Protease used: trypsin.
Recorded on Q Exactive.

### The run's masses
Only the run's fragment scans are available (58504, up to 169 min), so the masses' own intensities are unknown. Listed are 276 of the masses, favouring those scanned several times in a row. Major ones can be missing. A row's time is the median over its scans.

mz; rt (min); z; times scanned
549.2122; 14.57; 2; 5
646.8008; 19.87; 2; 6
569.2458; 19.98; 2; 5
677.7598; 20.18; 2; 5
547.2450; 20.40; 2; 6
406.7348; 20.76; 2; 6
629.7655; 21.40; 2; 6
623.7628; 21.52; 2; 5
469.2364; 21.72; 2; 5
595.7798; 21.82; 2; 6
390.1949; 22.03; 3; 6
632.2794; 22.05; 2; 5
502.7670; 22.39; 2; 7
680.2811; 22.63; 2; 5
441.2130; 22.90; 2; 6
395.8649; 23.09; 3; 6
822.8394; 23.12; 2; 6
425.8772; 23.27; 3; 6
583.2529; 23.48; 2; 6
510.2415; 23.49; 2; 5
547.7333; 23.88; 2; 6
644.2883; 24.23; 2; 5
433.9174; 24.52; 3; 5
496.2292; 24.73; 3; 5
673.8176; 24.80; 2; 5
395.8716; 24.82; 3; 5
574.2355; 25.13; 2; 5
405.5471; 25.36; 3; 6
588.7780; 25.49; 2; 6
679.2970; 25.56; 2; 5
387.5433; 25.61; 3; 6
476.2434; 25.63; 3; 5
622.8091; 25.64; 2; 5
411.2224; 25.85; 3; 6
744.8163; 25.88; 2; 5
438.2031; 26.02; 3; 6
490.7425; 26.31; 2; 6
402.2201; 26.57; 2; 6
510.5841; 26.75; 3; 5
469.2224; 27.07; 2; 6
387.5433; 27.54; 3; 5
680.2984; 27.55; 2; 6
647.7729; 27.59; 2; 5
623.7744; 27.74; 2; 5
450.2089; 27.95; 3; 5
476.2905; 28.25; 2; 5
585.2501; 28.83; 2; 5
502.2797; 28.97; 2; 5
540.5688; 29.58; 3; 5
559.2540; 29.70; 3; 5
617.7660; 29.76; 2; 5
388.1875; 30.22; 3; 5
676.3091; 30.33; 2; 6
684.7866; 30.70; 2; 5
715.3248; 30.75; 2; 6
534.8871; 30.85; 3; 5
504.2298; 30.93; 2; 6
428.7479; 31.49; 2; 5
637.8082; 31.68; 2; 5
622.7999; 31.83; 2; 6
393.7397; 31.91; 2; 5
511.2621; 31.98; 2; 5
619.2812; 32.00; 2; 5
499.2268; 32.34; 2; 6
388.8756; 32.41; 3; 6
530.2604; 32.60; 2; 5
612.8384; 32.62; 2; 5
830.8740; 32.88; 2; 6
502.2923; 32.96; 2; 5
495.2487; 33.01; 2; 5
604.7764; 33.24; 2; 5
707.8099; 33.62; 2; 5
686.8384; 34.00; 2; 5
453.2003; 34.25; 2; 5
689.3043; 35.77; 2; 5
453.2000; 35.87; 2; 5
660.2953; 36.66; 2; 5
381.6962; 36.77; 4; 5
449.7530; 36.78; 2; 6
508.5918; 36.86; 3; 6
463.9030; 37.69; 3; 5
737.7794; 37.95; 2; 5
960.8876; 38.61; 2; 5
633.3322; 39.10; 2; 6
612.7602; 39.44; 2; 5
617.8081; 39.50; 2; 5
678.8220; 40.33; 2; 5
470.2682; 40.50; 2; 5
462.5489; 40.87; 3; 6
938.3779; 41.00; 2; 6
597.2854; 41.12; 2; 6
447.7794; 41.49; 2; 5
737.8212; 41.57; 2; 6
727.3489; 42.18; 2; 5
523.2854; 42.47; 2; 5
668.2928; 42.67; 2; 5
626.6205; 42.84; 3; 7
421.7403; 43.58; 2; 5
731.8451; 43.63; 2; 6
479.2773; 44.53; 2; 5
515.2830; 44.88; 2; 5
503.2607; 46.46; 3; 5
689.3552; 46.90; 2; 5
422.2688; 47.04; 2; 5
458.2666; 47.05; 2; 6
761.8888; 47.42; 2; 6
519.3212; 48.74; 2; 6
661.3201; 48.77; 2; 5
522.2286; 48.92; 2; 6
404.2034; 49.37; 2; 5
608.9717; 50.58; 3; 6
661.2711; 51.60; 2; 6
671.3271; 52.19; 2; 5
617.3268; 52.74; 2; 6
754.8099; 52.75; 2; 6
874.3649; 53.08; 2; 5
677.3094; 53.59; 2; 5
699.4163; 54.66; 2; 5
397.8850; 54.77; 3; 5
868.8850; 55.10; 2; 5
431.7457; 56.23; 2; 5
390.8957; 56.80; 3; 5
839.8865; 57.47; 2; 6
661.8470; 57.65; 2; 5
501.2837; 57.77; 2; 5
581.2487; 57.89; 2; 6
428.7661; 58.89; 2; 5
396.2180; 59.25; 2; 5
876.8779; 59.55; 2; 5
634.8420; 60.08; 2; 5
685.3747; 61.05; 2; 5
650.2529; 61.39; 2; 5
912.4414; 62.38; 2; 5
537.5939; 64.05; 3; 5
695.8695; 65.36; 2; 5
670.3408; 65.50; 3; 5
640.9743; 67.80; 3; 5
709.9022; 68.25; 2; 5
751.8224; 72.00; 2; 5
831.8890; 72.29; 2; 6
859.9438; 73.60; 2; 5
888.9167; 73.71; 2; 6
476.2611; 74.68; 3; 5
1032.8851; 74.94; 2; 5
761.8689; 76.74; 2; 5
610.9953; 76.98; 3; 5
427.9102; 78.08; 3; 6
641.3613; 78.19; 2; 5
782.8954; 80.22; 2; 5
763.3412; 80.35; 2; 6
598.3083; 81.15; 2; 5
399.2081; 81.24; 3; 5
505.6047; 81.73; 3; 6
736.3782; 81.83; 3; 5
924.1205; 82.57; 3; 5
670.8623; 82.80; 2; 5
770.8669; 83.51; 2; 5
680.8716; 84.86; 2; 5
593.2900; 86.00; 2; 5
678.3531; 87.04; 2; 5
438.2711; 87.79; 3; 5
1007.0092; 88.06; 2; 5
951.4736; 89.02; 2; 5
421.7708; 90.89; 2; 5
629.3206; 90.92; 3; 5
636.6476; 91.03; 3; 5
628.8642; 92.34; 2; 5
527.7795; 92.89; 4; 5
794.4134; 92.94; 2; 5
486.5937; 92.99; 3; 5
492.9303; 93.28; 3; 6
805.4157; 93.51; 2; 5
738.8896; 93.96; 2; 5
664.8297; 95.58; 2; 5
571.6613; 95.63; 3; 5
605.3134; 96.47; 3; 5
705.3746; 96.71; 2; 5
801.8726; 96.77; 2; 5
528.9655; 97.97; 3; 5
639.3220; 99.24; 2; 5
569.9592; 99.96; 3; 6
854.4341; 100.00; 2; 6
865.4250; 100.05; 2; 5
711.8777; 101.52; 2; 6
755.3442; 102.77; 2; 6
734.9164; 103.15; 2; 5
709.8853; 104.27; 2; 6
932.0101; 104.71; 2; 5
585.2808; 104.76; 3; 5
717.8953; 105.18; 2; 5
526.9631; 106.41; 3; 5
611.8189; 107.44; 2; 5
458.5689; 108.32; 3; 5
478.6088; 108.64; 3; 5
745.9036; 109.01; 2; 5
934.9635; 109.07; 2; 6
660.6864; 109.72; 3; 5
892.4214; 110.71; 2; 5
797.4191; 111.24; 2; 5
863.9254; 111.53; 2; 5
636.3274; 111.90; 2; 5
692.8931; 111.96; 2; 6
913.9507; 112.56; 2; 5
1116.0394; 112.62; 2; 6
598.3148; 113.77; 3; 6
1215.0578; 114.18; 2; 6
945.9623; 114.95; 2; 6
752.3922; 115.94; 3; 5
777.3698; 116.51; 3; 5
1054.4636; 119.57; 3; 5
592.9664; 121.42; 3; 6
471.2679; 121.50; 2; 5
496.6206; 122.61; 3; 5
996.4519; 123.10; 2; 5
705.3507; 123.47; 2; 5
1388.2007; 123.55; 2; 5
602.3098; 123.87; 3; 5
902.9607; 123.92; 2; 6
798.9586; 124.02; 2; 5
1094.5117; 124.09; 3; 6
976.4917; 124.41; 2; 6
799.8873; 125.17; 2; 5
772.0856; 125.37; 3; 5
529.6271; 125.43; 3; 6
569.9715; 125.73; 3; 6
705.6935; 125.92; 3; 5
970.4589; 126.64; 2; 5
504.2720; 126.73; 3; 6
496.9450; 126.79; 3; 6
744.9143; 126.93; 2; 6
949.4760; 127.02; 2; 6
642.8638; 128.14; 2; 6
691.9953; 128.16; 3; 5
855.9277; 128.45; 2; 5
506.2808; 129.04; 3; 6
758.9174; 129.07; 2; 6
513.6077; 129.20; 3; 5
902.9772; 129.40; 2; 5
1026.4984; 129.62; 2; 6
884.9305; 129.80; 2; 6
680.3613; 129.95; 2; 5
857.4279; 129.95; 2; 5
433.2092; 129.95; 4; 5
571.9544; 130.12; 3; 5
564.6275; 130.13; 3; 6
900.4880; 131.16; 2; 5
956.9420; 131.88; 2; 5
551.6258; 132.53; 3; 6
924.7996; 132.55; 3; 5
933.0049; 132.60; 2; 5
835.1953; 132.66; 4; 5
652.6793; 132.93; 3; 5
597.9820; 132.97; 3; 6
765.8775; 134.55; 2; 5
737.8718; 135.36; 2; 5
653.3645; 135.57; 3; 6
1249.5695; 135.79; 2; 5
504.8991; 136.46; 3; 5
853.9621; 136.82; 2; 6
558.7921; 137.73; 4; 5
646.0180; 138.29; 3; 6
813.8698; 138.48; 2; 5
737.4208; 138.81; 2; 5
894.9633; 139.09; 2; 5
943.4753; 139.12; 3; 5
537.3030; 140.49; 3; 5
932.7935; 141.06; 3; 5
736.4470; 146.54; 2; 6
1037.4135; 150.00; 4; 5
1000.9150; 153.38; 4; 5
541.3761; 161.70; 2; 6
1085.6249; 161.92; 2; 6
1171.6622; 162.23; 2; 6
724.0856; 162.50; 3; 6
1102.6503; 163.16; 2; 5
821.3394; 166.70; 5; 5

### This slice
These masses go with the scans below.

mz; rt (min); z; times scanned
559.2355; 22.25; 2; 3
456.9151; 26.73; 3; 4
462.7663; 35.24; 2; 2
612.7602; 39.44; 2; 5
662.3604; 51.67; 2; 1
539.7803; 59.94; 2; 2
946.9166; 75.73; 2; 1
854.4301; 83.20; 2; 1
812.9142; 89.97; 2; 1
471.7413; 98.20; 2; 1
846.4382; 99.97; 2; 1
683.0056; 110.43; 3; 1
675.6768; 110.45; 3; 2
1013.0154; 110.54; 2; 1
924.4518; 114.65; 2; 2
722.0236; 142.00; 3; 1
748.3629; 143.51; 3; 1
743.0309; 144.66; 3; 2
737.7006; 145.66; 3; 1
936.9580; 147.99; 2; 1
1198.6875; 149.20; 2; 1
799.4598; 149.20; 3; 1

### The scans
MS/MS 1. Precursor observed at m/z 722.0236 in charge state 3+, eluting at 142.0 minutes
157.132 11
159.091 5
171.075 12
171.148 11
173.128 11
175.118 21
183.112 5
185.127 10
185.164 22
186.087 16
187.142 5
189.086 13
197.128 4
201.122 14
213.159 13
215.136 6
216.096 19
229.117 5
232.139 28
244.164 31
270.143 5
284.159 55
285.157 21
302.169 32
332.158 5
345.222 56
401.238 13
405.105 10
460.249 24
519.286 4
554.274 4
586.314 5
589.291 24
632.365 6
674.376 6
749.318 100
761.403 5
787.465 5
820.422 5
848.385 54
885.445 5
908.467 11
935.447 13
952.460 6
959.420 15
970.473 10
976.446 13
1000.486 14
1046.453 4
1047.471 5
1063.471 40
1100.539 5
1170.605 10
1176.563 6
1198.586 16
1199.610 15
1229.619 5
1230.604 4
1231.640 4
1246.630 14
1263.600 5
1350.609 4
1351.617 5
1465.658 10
Interpretation: STIVGQLDSSLSQVC[Carbamidomethyl]EDIGR, probability 99%
Fragment ions:
ion	m/z
y1 +R	175.12
y2 +G	232.14
y3 +I	345.22
y4 +D	460.25
y5 +E	589.29
y6 +C[Carbamidomethyl]	749.32
y7 +V	848.39
y8 +Q	976.45
y9 +S	1063.47
y10 +L	1176.56
y11 +S	1263.60
y12 +S	1350.61
y13 +D	1465.66
b2 +ST	189.09
b3 +I	302.17
b4 +V	401.24
b6 +GQ	586.31
y8-NH3	959.42
y9-NH3	1046.45
b2-H2O	171.08
b3-H2O	284.16
b10-H2O	970.47
b12-H2O	1170.61
internal SL-CO	173.13
internal SL-H2O	183.11
internal IV-CO	185.16
internal GQ	186.09
internal TI-CO	187.14
internal TI-H2O	197.13
internal SL	201.12
internal IV	213.16
internal TI	215.14
internal SQ	216.10
internal LD	229.12
internal C[Carbamidomethyl]ED	405.11
y12 M+1	1351.62

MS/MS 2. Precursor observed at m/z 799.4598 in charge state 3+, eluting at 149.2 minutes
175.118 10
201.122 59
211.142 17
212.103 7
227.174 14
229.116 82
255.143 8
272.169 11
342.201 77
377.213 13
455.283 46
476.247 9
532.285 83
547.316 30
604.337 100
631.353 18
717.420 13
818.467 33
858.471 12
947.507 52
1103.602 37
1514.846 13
Interpretation: no reliable match

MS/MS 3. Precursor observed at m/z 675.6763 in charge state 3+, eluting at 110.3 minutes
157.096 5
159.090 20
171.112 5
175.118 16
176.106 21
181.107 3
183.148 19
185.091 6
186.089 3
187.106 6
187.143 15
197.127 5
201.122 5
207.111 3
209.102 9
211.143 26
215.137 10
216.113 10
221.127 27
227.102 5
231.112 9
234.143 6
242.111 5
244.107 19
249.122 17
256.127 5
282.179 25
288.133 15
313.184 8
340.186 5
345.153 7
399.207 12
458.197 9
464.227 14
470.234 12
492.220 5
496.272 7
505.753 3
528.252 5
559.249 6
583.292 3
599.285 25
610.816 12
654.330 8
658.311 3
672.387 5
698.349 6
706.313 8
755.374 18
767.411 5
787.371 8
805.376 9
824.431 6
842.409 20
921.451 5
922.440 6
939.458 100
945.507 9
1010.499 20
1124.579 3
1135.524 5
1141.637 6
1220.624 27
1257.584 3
Interpretation: FTGWVDVPLAPSGVAESHR, probability 99%
Fragment ions:
ion	m/z
y1 +R	175.12
y3 +SH	399.21
y4 +E	528.25
y5 +A	599.29
y6 +V	698.35
y7 +G	755.37
y8 +S	842.41
y9 +P	939.46
y9++	470.23
y10 +A	1010.50
y10++	505.75
y12 +PL	1220.62
y12++	610.82
y15++ +VDV	767.41
b2 +FT	249.12
b4 +GW	492.22
b6 +VD	706.31
b7 +V	805.38
y9-H2O	921.45
y9-NH3	922.44
b2-H2O	231.11
b3-H2O	288.13
b7-H2O	787.37
a2	221.13
a4	464.23
internal GV	157.10
internal VA	171.11
internal PL-CO	183.15
internal PS	185.09
internal VP	197.13
internal PL	211.14
internal GW-CO	216.11
internal PSG	242.11
internal GW	244.11
internal APS	256.13
internal PLA	282.18
internal TGW	345.15
internal GWVD	458.20
imm(W)	159.09

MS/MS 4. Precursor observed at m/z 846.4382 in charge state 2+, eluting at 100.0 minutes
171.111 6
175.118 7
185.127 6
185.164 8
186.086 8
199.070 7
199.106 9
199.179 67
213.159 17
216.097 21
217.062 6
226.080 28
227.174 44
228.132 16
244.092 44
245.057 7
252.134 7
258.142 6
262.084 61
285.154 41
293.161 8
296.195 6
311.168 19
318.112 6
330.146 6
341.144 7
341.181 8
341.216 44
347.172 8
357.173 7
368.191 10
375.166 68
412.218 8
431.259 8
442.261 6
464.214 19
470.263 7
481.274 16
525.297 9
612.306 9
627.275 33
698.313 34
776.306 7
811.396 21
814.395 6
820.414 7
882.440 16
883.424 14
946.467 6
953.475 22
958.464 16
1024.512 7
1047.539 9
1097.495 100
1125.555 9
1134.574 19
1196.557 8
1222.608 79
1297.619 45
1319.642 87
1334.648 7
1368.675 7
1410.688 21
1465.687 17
Interpretation: unassigned

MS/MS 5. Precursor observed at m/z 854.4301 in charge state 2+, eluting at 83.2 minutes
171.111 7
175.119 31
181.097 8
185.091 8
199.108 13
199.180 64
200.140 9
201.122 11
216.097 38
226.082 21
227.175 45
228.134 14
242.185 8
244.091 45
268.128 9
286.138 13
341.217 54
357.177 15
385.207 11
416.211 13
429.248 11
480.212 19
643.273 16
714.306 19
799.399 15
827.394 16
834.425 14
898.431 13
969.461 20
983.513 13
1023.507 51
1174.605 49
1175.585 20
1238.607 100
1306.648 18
Interpretation: unknown

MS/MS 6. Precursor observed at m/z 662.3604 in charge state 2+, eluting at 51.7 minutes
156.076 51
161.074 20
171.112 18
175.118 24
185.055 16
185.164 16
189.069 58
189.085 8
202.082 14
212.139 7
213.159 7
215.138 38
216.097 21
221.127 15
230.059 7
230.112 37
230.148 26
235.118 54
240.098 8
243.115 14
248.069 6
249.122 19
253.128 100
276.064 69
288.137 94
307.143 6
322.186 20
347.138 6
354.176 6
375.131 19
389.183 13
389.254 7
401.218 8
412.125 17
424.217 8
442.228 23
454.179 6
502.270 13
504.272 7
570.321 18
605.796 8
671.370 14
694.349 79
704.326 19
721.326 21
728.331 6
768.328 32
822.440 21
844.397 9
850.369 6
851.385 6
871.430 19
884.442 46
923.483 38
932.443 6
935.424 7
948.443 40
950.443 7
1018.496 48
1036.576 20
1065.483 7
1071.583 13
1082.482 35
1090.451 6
Interpretation: GMVITKPGSVTPH, probability 99%
Fragment ions:
ion	m/z
y1 +H	156.08
y2 +P	253.13
y3 +T	354.18
y7	694.35
y8 +K	822.44
y9 +T	923.48
y10 +I	1036.58
b2 +GM	189.07
b3 +V	288.14
b4 +I	401.22
b5 +T	502.27
b11	1071.58
y2-H2O	235.12
a2	161.07
internal PGSVT	442.23

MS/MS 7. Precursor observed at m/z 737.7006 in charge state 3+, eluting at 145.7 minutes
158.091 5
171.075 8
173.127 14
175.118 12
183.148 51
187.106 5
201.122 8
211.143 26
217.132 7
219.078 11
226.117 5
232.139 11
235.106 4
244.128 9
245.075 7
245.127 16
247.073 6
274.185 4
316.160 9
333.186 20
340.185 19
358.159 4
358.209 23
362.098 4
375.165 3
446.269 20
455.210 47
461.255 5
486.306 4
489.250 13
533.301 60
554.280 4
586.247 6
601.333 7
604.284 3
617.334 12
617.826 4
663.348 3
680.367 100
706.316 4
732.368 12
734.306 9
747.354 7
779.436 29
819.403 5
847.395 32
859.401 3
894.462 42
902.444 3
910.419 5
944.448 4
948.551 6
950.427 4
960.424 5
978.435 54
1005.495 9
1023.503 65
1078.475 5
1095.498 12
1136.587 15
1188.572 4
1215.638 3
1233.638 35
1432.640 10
Interpretation: DMDKPFLMPIEDVFSITGR, probability 99%
Fragment ions:
ion	m/z
y1 +R	175.12
y2 +G	232.14
y3 +T	333.19
y4 +I	446.27
y5 +S	533.30
y6 +F	680.37
y7 +V	779.44
y8 +D	894.46
y9 +E	1023.50
y10 +I	1136.59
y11 +P	1233.64
y16+++	617.33
b2 +DM	247.07
b3 +D	362.10
b6 +KPF	734.31
b7 +L	847.40
b8 +M	978.44
b10 +PI	1188.57
b12 +ED	1432.64
y1-NH3	158.09
y3-NH3	316.16
y6-NH3	663.35
y9-H2O	1005.50
y11-H2O	1215.64
b8-H2O	960.42
a2	219.08
a6	706.32
a7	819.40
internal SI-CO	173.13
internal PI-CO	183.15
internal SI	201.12
internal PI	211.14
internal PF-CO	217.13
internal FS	235.11
internal DK	244.13
internal ED	245.08
internal PF	245.13
internal PIE	340.19
internal IED	358.16
internal PFL	358.21
internal MDK	375.17
internal PIED	455.21
internal KPFL	486.31
internal PFLM	489.25
internal PIEDV	554.28

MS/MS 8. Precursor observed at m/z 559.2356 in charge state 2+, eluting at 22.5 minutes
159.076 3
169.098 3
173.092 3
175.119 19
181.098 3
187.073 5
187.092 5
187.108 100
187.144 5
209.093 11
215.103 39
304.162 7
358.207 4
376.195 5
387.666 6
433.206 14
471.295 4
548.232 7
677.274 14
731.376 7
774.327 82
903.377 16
Interpretation: DVEPEDEER, probability 99%
Fragment ions:
ion	m/z
y1 +R	175.12
y2 +E	304.16
y3 +E	433.21
y4 +D	548.23
y5 +E	677.27
y6 +P	774.33
y6++	387.67
y7 +E	903.38
b2 +DV	215.10
a2	187.11

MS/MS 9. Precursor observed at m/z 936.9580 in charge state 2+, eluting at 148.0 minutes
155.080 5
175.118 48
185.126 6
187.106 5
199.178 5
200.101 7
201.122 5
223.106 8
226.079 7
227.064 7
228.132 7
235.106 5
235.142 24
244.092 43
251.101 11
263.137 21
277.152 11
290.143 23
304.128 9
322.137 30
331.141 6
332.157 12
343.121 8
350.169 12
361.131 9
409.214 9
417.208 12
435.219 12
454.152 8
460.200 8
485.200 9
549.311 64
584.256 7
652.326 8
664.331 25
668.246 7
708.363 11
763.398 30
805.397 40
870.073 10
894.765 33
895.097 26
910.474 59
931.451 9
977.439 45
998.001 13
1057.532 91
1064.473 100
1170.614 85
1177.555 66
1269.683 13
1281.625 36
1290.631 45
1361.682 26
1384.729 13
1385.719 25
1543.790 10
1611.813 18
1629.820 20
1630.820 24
Interpretation: DQSGTDVLFFVDNIFR, probability 99%
Fragment ions:
ion	m/z
y1 +R	175.12
y4 +NIF	549.31
y5 +D	664.33
y6 +V	763.40
y7 +F	910.47
y8 +F	1057.53
y9 +L	1170.61
y10 +V	1269.68
y11 +D	1384.73
y14 +SGT	1629.82
b2 +DQ	244.09
y14-H2O	1611.81
b2-H2O	226.08
b2-NH3	227.06
internal SGTD	361.13
y14 M+1	1630.82

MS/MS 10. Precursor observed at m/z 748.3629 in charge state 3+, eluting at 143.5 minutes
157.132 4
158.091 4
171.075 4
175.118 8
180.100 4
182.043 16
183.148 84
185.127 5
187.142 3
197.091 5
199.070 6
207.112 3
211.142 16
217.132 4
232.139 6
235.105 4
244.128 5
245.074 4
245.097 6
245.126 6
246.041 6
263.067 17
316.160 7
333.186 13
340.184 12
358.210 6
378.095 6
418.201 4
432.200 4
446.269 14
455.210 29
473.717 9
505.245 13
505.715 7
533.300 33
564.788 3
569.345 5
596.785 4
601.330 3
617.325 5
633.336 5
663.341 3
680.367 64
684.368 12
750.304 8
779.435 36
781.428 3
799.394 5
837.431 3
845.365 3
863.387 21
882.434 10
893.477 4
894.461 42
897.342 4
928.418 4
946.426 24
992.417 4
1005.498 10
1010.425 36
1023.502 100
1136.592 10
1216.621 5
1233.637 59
Against scan 7, the neutral mass is about 31.99 Da heavier. Recurring here: scan 7's y4, y5, y6, y7, y8, y9, y10 and y11. Shifted by that mass: scan 7's b8 to 1010.43.
Interpretation: DM[Oxidation]DKPFLM[Oxidation]PIEDVFSITGR, probability 99%
Fragment ions:
ion	m/z
y1 +R	175.12
y2 +G	232.14
y3 +T	333.19
y4 +I	446.27
y5 +S	533.30
y6 +F	680.37
y7 +V	779.44
y8 +D	894.46
y9 +E	1023.50
y10 +I	1136.59
y11 +P	1233.64
y11++	617.33
b2 +DM[Oxidation]	263.07
b3 +D	378.10
b6 +KPF	750.30
b7 +L	863.39
b7++	432.20
b8 +M[Oxidation]	1010.43
b8++	505.72
y1-NH3	158.09
y3-NH3	316.16
y6-NH3	663.34
y9-H2O	1005.50
y11-NH3	1216.62
b2-CH4SO	199.07
b7-CH4SO	799.39
b8-CH4SO	946.43
b8-H2O	992.42
internal PI-CO	183.15
internal FS-CO	207.11
internal PI	211.14
internal PF-CO	217.13
internal FS	235.11
internal DK	244.13
internal ED	245.07
internal PF	245.13
internal PIE	340.18
internal PFL	358.21
internal PIED	455.21
internal PFLM[Oxidation]	505.25

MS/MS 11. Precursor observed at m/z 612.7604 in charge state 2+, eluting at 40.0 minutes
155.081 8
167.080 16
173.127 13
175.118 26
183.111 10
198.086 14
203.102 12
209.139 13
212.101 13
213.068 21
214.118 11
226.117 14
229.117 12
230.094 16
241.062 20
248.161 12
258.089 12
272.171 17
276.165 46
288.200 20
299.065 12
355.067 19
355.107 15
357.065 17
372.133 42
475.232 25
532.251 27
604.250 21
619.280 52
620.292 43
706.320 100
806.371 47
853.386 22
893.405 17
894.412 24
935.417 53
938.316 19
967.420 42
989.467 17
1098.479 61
Interpretation: C[Carbamidomethyl]PNFSSGPC[Carbamidomethyl]AK, probability 99%
Fragment ions:
ion	m/z
y4	475.23
y5 +G	532.25
y6 +S	619.28
y7 +S	706.32
y8 +F	853.39
y9 +N	967.42
b2 +C[Carbamidomethyl]P	258.09
b3 +N	372.13
b3-NH3	355.11
a2	230.09
p-NH3++	604.25

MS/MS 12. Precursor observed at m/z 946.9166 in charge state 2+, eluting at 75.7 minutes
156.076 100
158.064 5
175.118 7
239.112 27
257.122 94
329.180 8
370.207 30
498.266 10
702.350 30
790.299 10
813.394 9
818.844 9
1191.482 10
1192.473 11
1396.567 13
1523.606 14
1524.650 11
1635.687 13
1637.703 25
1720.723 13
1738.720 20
Interpretation: KEAEGC[Carbamidomethyl]DC[Carbamidomethyl]LQGFQLTH, probability 99%
Fragment ions:
ion	m/z
y1 +H	156.08
y2 +T	257.12
y3 +L	370.21
y4 +Q	498.27
y6 +GF	702.35
y14	1635.69
b3 +KEA	329.18
b7	790.30
b10 +C[Carbamidomethyl]LQ	1191.48
b13 +GFQ	1523.61
b14++ +L	818.84
y2-H2O	239.11
y7-NH3	813.39
b15-NH3	1720.72

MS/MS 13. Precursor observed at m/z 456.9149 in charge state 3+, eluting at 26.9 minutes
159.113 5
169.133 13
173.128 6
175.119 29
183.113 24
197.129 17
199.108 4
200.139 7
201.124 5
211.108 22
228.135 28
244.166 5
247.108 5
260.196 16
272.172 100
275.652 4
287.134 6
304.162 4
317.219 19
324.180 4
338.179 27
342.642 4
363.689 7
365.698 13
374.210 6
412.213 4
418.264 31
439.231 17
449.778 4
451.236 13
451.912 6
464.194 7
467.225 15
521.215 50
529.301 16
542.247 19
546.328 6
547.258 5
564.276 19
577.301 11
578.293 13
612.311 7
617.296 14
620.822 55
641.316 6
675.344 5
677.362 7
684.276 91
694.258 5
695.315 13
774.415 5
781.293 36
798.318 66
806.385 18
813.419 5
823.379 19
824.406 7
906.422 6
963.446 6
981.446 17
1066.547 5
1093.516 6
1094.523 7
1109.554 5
Interpretation: KSVHE[Methyl]PMQTGLK, probability 85%
Fragment ions:
ion	m/z
y2 +LK	260.20
y3 +G	317.22
y3++	159.11
y4 +T	418.26
y5 +Q	546.33
y6 +M	677.36
y7 +P	774.42
y10++ +VHE[Methyl]	577.30
y11++ +S	620.82
b7++	412.21
b10 +QTG	1109.55
y4-NH3++	201.12
y5-NH3	529.30
y11-NH3++	612.31
b2-NH3	199.11
b5-NH3	578.29
b6-NH3	675.34
b6-NH3++	338.18
b7-NH3	806.39
b8-H2O++	467.23
p-NH3+++	451.24
internal QTG	287.13

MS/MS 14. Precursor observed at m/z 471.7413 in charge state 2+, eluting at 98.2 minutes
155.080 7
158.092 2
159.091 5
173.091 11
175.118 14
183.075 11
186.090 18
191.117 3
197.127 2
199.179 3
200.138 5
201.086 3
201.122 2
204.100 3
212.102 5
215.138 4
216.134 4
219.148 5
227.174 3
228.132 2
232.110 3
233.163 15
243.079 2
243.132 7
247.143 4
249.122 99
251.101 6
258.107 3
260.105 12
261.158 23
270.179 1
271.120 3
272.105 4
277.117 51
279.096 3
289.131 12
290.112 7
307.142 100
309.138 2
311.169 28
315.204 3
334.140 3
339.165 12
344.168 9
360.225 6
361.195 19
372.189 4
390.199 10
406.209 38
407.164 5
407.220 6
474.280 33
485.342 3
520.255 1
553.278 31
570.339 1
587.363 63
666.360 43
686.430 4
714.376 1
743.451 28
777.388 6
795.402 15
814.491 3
Interpretation: FELFVCGK, probability 95%
Fragment ions:
ion	m/z
y3 +CGK	307.14
y4 +V	406.21
y5 +F	553.28
y6 +L	666.36
y7 +E	795.40
b2 +FE	277.12
b3 +L	390.20
y3-H2O	289.13
y3-NH3	290.11
y7-H2O	777.39
b3-H2O	372.19
a2	249.12
internal EL-CO	215.14
internal FV-CO	219.15
internal LF-CO	233.16
internal EL	243.13
internal FV	247.14
internal VCG	260.11
internal LF	261.16
internal LFV	360.23

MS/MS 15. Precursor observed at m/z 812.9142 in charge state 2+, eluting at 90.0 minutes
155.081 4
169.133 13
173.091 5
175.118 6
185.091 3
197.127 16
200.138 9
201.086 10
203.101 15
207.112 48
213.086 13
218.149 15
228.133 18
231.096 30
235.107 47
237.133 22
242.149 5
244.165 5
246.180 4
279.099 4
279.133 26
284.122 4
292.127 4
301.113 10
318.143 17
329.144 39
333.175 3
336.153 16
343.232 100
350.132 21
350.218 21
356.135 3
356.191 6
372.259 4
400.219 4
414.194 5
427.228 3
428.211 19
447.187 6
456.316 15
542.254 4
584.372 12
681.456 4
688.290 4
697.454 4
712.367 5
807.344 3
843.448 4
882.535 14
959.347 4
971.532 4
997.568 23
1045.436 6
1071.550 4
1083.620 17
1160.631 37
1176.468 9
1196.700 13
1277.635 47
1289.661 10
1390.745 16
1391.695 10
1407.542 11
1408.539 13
Interpretation: YATEYDANIQIPVK, probability 99%
Fragment ions:
ion	m/z
y2 +VK	246.18
y3 +P	343.23
y4 +I	456.32
y5 +Q	584.37
y6 +I	697.45
y8 +AN	882.54
y9 +D	997.57
y10 +Y	1160.63
y11 +E	1289.66
b2 +YA	235.11
b3 +T	336.15
b3-H2O	318.14
b4-H2O	447.19
a2	207.11
internal AT-H2O	155.08
internal PV-CO	169.13
internal AT	173.09
internal PV	197.13
internal NI-CO	200.14
internal TE-CO	203.10
internal TE-H2O	213.09
internal NI	228.13
internal TE	231.10
internal IQ	242.15
internal DAN	301.11
internal YDA	350.13
internal NIQ	356.19
internal DANI	414.19
internal ANIQ	427.23

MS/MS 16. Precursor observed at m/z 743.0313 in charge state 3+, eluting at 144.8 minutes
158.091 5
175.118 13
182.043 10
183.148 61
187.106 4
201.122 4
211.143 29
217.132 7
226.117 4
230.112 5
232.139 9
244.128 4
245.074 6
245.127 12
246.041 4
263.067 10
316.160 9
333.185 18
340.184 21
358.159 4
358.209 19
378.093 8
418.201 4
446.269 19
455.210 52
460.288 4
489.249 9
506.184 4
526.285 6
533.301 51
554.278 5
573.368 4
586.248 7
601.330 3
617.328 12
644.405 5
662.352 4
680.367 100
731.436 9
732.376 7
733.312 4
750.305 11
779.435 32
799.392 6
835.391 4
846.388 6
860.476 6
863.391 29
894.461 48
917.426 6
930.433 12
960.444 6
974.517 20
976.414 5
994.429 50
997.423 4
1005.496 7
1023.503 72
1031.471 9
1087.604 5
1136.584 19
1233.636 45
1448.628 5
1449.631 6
Against scan 10, this peptide measures about 15.99 Da lighter. Shared peaks include scan 10's y5, y6, y7, y8, y9, y10, y11 and y11++. Moved by the same mass: that scan's b8 to 994.43.
Interpretation: DM[Oxidation]DKPFLMPIEDVFSITGR, probability 99%
Fragment ions:
ion	m/z
y1 +R	175.12
y2 +G	232.14
y3 +T	333.19
y4 +I	446.27
y5 +S	533.30
y6 +F	680.37
y7 +V	779.44
y8 +D	894.46
y9 +E	1023.50
y10 +I	1136.58
y11 +P	1233.64
y11++	617.33
b2 +DM[Oxidation]	263.07
b3 +D	378.09
b4 +K	506.18
b6 +PF	750.31
b7 +L	863.39
b8 +M	994.43
b12	1448.63
y1-NH3	158.09
y3-NH3	316.16
y6-H2O	662.35
y9-H2O	1005.50
b7-CH4SO	799.39
b8-CH4SO	930.43
b8-H2O	976.41
a7	835.39
internal PI-CO	183.15
internal SI	201.12
internal PI	211.14
internal PF-CO	217.13
internal DK	244.13
internal ED	245.07
internal PF	245.13
internal PIE	340.18
internal IED	358.16
internal PFL	358.21
internal PIED	455.21
internal PFLM	489.25
internal PIEDV	554.28
b12 M+1	1449.63

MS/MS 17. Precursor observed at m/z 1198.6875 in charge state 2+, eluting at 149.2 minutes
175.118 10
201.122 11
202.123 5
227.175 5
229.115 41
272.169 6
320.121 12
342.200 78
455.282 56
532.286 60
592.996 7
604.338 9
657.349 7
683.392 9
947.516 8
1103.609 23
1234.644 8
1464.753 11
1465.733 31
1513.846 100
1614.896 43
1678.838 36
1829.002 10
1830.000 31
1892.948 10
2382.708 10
Interpretation: unassigned

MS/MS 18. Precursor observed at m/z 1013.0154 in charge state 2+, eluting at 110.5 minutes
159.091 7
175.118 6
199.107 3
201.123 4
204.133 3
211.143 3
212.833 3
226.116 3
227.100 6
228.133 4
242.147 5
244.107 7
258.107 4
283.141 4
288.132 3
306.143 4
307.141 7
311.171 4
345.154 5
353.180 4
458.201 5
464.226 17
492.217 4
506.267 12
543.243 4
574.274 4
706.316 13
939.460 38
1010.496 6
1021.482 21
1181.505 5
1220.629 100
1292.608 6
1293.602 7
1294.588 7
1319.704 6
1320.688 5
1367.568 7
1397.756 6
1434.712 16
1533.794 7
Same neutral mass as scan 3, at another charge and at about the same time. The peaks in common include scan 3's b4, b6, y1, y9, y10 and y12.
Interpretation: FTGWVDVPLAPSGVAESHR, probability 90%
Fragment ions:
ion	m/z
y1 +R	175.12
y9	939.46
y10 +A	1010.50
y12 +PL	1220.63
y13 +V	1319.70
y15 +VD	1533.79
b3 +FTG	306.14
b4 +W	492.22
b6 +VD	706.32
b3-H2O	288.13
a4	464.23
internal PL	211.14
internal GVA	228.13
internal GW	244.11
internal TGW	345.15
internal GWVD	458.20
imm(W)	159.09

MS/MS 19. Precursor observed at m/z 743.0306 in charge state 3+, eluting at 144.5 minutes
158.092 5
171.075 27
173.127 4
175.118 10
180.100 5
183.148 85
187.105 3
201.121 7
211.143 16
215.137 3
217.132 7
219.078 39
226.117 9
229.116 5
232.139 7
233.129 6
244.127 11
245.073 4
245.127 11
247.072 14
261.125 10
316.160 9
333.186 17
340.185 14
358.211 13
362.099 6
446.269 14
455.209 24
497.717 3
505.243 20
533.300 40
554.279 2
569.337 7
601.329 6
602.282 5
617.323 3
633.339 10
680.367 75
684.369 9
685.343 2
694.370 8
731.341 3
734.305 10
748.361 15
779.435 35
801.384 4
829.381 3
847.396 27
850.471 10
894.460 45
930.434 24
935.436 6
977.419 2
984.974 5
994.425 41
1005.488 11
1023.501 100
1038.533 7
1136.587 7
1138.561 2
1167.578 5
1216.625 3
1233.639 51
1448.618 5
Same precursor as scan 16 and at about the same time. A modification may sit on another residue here, which would move the fragments between the two sites. Shared peaks include that scan's y5, y6, y7, y8, y9, y10, y11 and y11++.
Interpretation: DMDKPFLM[Oxidation]PIEDVFSITGR, probability 99%
Fragment ions:
ion	m/z
y1 +R	175.12
y2 +G	232.14
y3 +T	333.19
y4 +I	446.27
y5 +S	533.30
y6 +F	680.37
y7 +V	779.44
y8 +D	894.46
y9 +E	1023.50
y10 +I	1136.59
y11 +P	1233.64
y11++	617.32
b2 +DM	247.07
b3 +D	362.10
b6 +KPF	734.31
b7 +L	847.40
b8 +M[Oxidation]	994.43
b8++	497.72
y1-NH3	158.09
y3-NH3	316.16
y9-H2O	1005.49
b7-H2O	829.38
b8-CH4SO	930.43
a2	219.08
internal SI-CO	173.13
internal PI-CO	183.15
internal SI	201.12
internal PI	211.14
internal IT	215.14
internal PF-CO	217.13
internal LM[Oxidation]-CO	233.13
internal DK	244.13
internal ED	245.07
internal PF	245.13
internal LM[Oxidation]	261.13
internal PIE	340.19
internal PFL	358.21
internal PIED	455.21
internal PFLM[Oxidation]	505.24
internal PIEDV	554.28

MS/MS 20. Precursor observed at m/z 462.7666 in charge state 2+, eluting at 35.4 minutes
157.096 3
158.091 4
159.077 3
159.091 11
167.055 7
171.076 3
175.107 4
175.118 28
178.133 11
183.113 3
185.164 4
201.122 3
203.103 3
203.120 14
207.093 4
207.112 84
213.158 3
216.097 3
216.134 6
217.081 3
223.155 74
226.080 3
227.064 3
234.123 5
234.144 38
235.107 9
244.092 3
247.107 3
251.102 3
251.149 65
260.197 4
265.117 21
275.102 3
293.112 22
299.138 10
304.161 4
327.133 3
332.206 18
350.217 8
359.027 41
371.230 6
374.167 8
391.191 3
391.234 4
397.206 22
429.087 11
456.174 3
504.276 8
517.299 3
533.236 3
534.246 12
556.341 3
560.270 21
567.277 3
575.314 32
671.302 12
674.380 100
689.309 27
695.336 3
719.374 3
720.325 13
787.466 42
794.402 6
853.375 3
Interpretation: HLVAISER, probability 99%
Fragment ions:
ion	m/z
y1 +R	175.12
y2 +E	304.16
y3 +S	391.19
y4 +I	504.28
y5 +A	575.31
y6 +V	674.38
y7 +L	787.47
b2 +HL	251.15
b3 +V	350.22
y1-NH3	158.09
y3-NH3	374.17
b3-H2O	332.21
a2	223.16
internal IS-H2O	183.11
internal LV-CO	185.16
internal IS	201.12
internal LV	213.16
internal SE	217.08
internal VAIS	371.23

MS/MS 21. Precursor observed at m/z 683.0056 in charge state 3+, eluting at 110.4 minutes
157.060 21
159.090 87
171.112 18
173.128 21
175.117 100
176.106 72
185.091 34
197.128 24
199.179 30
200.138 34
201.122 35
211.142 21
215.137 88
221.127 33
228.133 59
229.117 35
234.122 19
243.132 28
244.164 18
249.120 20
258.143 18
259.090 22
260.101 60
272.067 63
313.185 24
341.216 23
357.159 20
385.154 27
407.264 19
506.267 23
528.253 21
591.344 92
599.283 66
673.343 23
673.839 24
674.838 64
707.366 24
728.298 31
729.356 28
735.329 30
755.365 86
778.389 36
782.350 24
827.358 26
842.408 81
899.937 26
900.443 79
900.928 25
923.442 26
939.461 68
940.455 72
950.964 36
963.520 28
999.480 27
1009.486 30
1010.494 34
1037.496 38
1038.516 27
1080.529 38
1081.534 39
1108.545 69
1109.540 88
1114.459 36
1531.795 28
Against scan 18, this peptide measures about 21.98 Da heavier. The peaks in common include scan 18's y1, y9 and y10. Moved by the same mass: that scan's b6 to 728.30.
Interpretation: FTGWVDVPLAPSGVAESHR and a sodium ion in place of a proton (+21.982 Da), position not fixed by the fragments, probability 90%
Fragment ions:
ion	m/z
y1 +R	175.12
y4 +ESH	528.25
y5 +A	599.28
y7 +GV	755.37
y8 +S	842.41
y9 +P	939.46
y10 +A	1010.49
y15++	778.39
y17++ +GW	899.94
b2 +FT	249.12
b6	728.30
b7 +V	827.36
b9 +PL	1037.50
b10 +A	1108.55
a2	221.13
internal GVA	228.13
imm(W)	159.09
b10 M+1	1109.54

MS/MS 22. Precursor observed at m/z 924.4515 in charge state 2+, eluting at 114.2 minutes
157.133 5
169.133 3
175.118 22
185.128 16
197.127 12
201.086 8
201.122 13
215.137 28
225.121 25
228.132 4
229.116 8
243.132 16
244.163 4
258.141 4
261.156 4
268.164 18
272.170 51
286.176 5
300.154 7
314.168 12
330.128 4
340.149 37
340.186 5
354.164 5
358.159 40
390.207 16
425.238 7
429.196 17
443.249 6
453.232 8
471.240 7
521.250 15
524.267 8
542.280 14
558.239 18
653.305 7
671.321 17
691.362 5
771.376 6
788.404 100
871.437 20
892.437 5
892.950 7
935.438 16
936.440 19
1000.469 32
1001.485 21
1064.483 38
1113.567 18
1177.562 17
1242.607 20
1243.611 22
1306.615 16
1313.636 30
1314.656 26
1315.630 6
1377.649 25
Interpretation: not identified

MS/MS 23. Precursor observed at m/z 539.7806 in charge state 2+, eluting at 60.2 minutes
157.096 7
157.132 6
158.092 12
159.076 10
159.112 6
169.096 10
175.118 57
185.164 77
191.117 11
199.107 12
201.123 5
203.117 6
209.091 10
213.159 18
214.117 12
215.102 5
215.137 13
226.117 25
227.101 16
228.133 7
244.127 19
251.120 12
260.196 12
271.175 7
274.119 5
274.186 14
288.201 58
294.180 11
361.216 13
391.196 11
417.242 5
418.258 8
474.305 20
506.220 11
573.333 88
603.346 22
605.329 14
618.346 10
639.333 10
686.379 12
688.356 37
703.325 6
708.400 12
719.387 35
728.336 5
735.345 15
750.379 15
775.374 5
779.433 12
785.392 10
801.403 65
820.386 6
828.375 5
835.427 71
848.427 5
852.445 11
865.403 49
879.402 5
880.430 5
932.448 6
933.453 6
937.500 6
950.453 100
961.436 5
Interpretation: LVDM[Oxidation]ELSVR as its M+1 isotope, probability 90%
Fragment ions:
ion	m/z
y1 +R	175.12
y2 +V	274.19
y3 +S	361.22
y4 +L	474.31
y5 +E	603.35
y6 +M[Oxidation]	750.38
y7 +D	865.40
b2 +LV	213.16
y1-NH3	158.09
y6-CH4SO	686.38
y7-CH4SO	801.40
a2	185.16

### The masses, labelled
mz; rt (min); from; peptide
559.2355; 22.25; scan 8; DVEPEDEER
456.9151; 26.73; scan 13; KSVHE[Methyl]PMQTGLK
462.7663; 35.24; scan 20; HLVAISER
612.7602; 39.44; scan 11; C[Carbamidomethyl]PNFSSGPC[Carbamidomethyl]AK
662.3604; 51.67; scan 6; GMVITKPGSVTPH
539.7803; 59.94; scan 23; LVDM[Oxidation]ELSVR as its M+1 isotope
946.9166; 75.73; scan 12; KEAEGC[Carbamidomethyl]DC[Carbamidomethyl]LQGFQLTH
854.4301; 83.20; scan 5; unassigned
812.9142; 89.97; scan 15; YATEYDANIQIPVK
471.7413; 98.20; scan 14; FELFVCGK
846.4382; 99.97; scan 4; unassigned
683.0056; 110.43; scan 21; FTGWVDVPLAPSGVAESHR, carrying a sodium ion in place of a proton (+21.982 Da) at an undetermined site
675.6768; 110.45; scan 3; FTGWVDVPLAPSGVAESHR
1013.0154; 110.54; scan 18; FTGWVDVPLAPSGVAESHR
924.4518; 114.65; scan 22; unassigned
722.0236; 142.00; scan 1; STIVGQLDSSLSQVC[Carbamidomethyl]EDIGR
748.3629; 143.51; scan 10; DM[Oxidation]DKPFLM[Oxidation]PIEDVFSITGR
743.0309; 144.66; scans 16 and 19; DM[Oxidation]DKPFLMPIEDVFSITGR
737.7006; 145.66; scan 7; DMDKPFLMPIEDVFSITGR
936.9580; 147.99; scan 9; DQSGTDVLFFVDNIFR
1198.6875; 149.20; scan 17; unassigned
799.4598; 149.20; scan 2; unassigned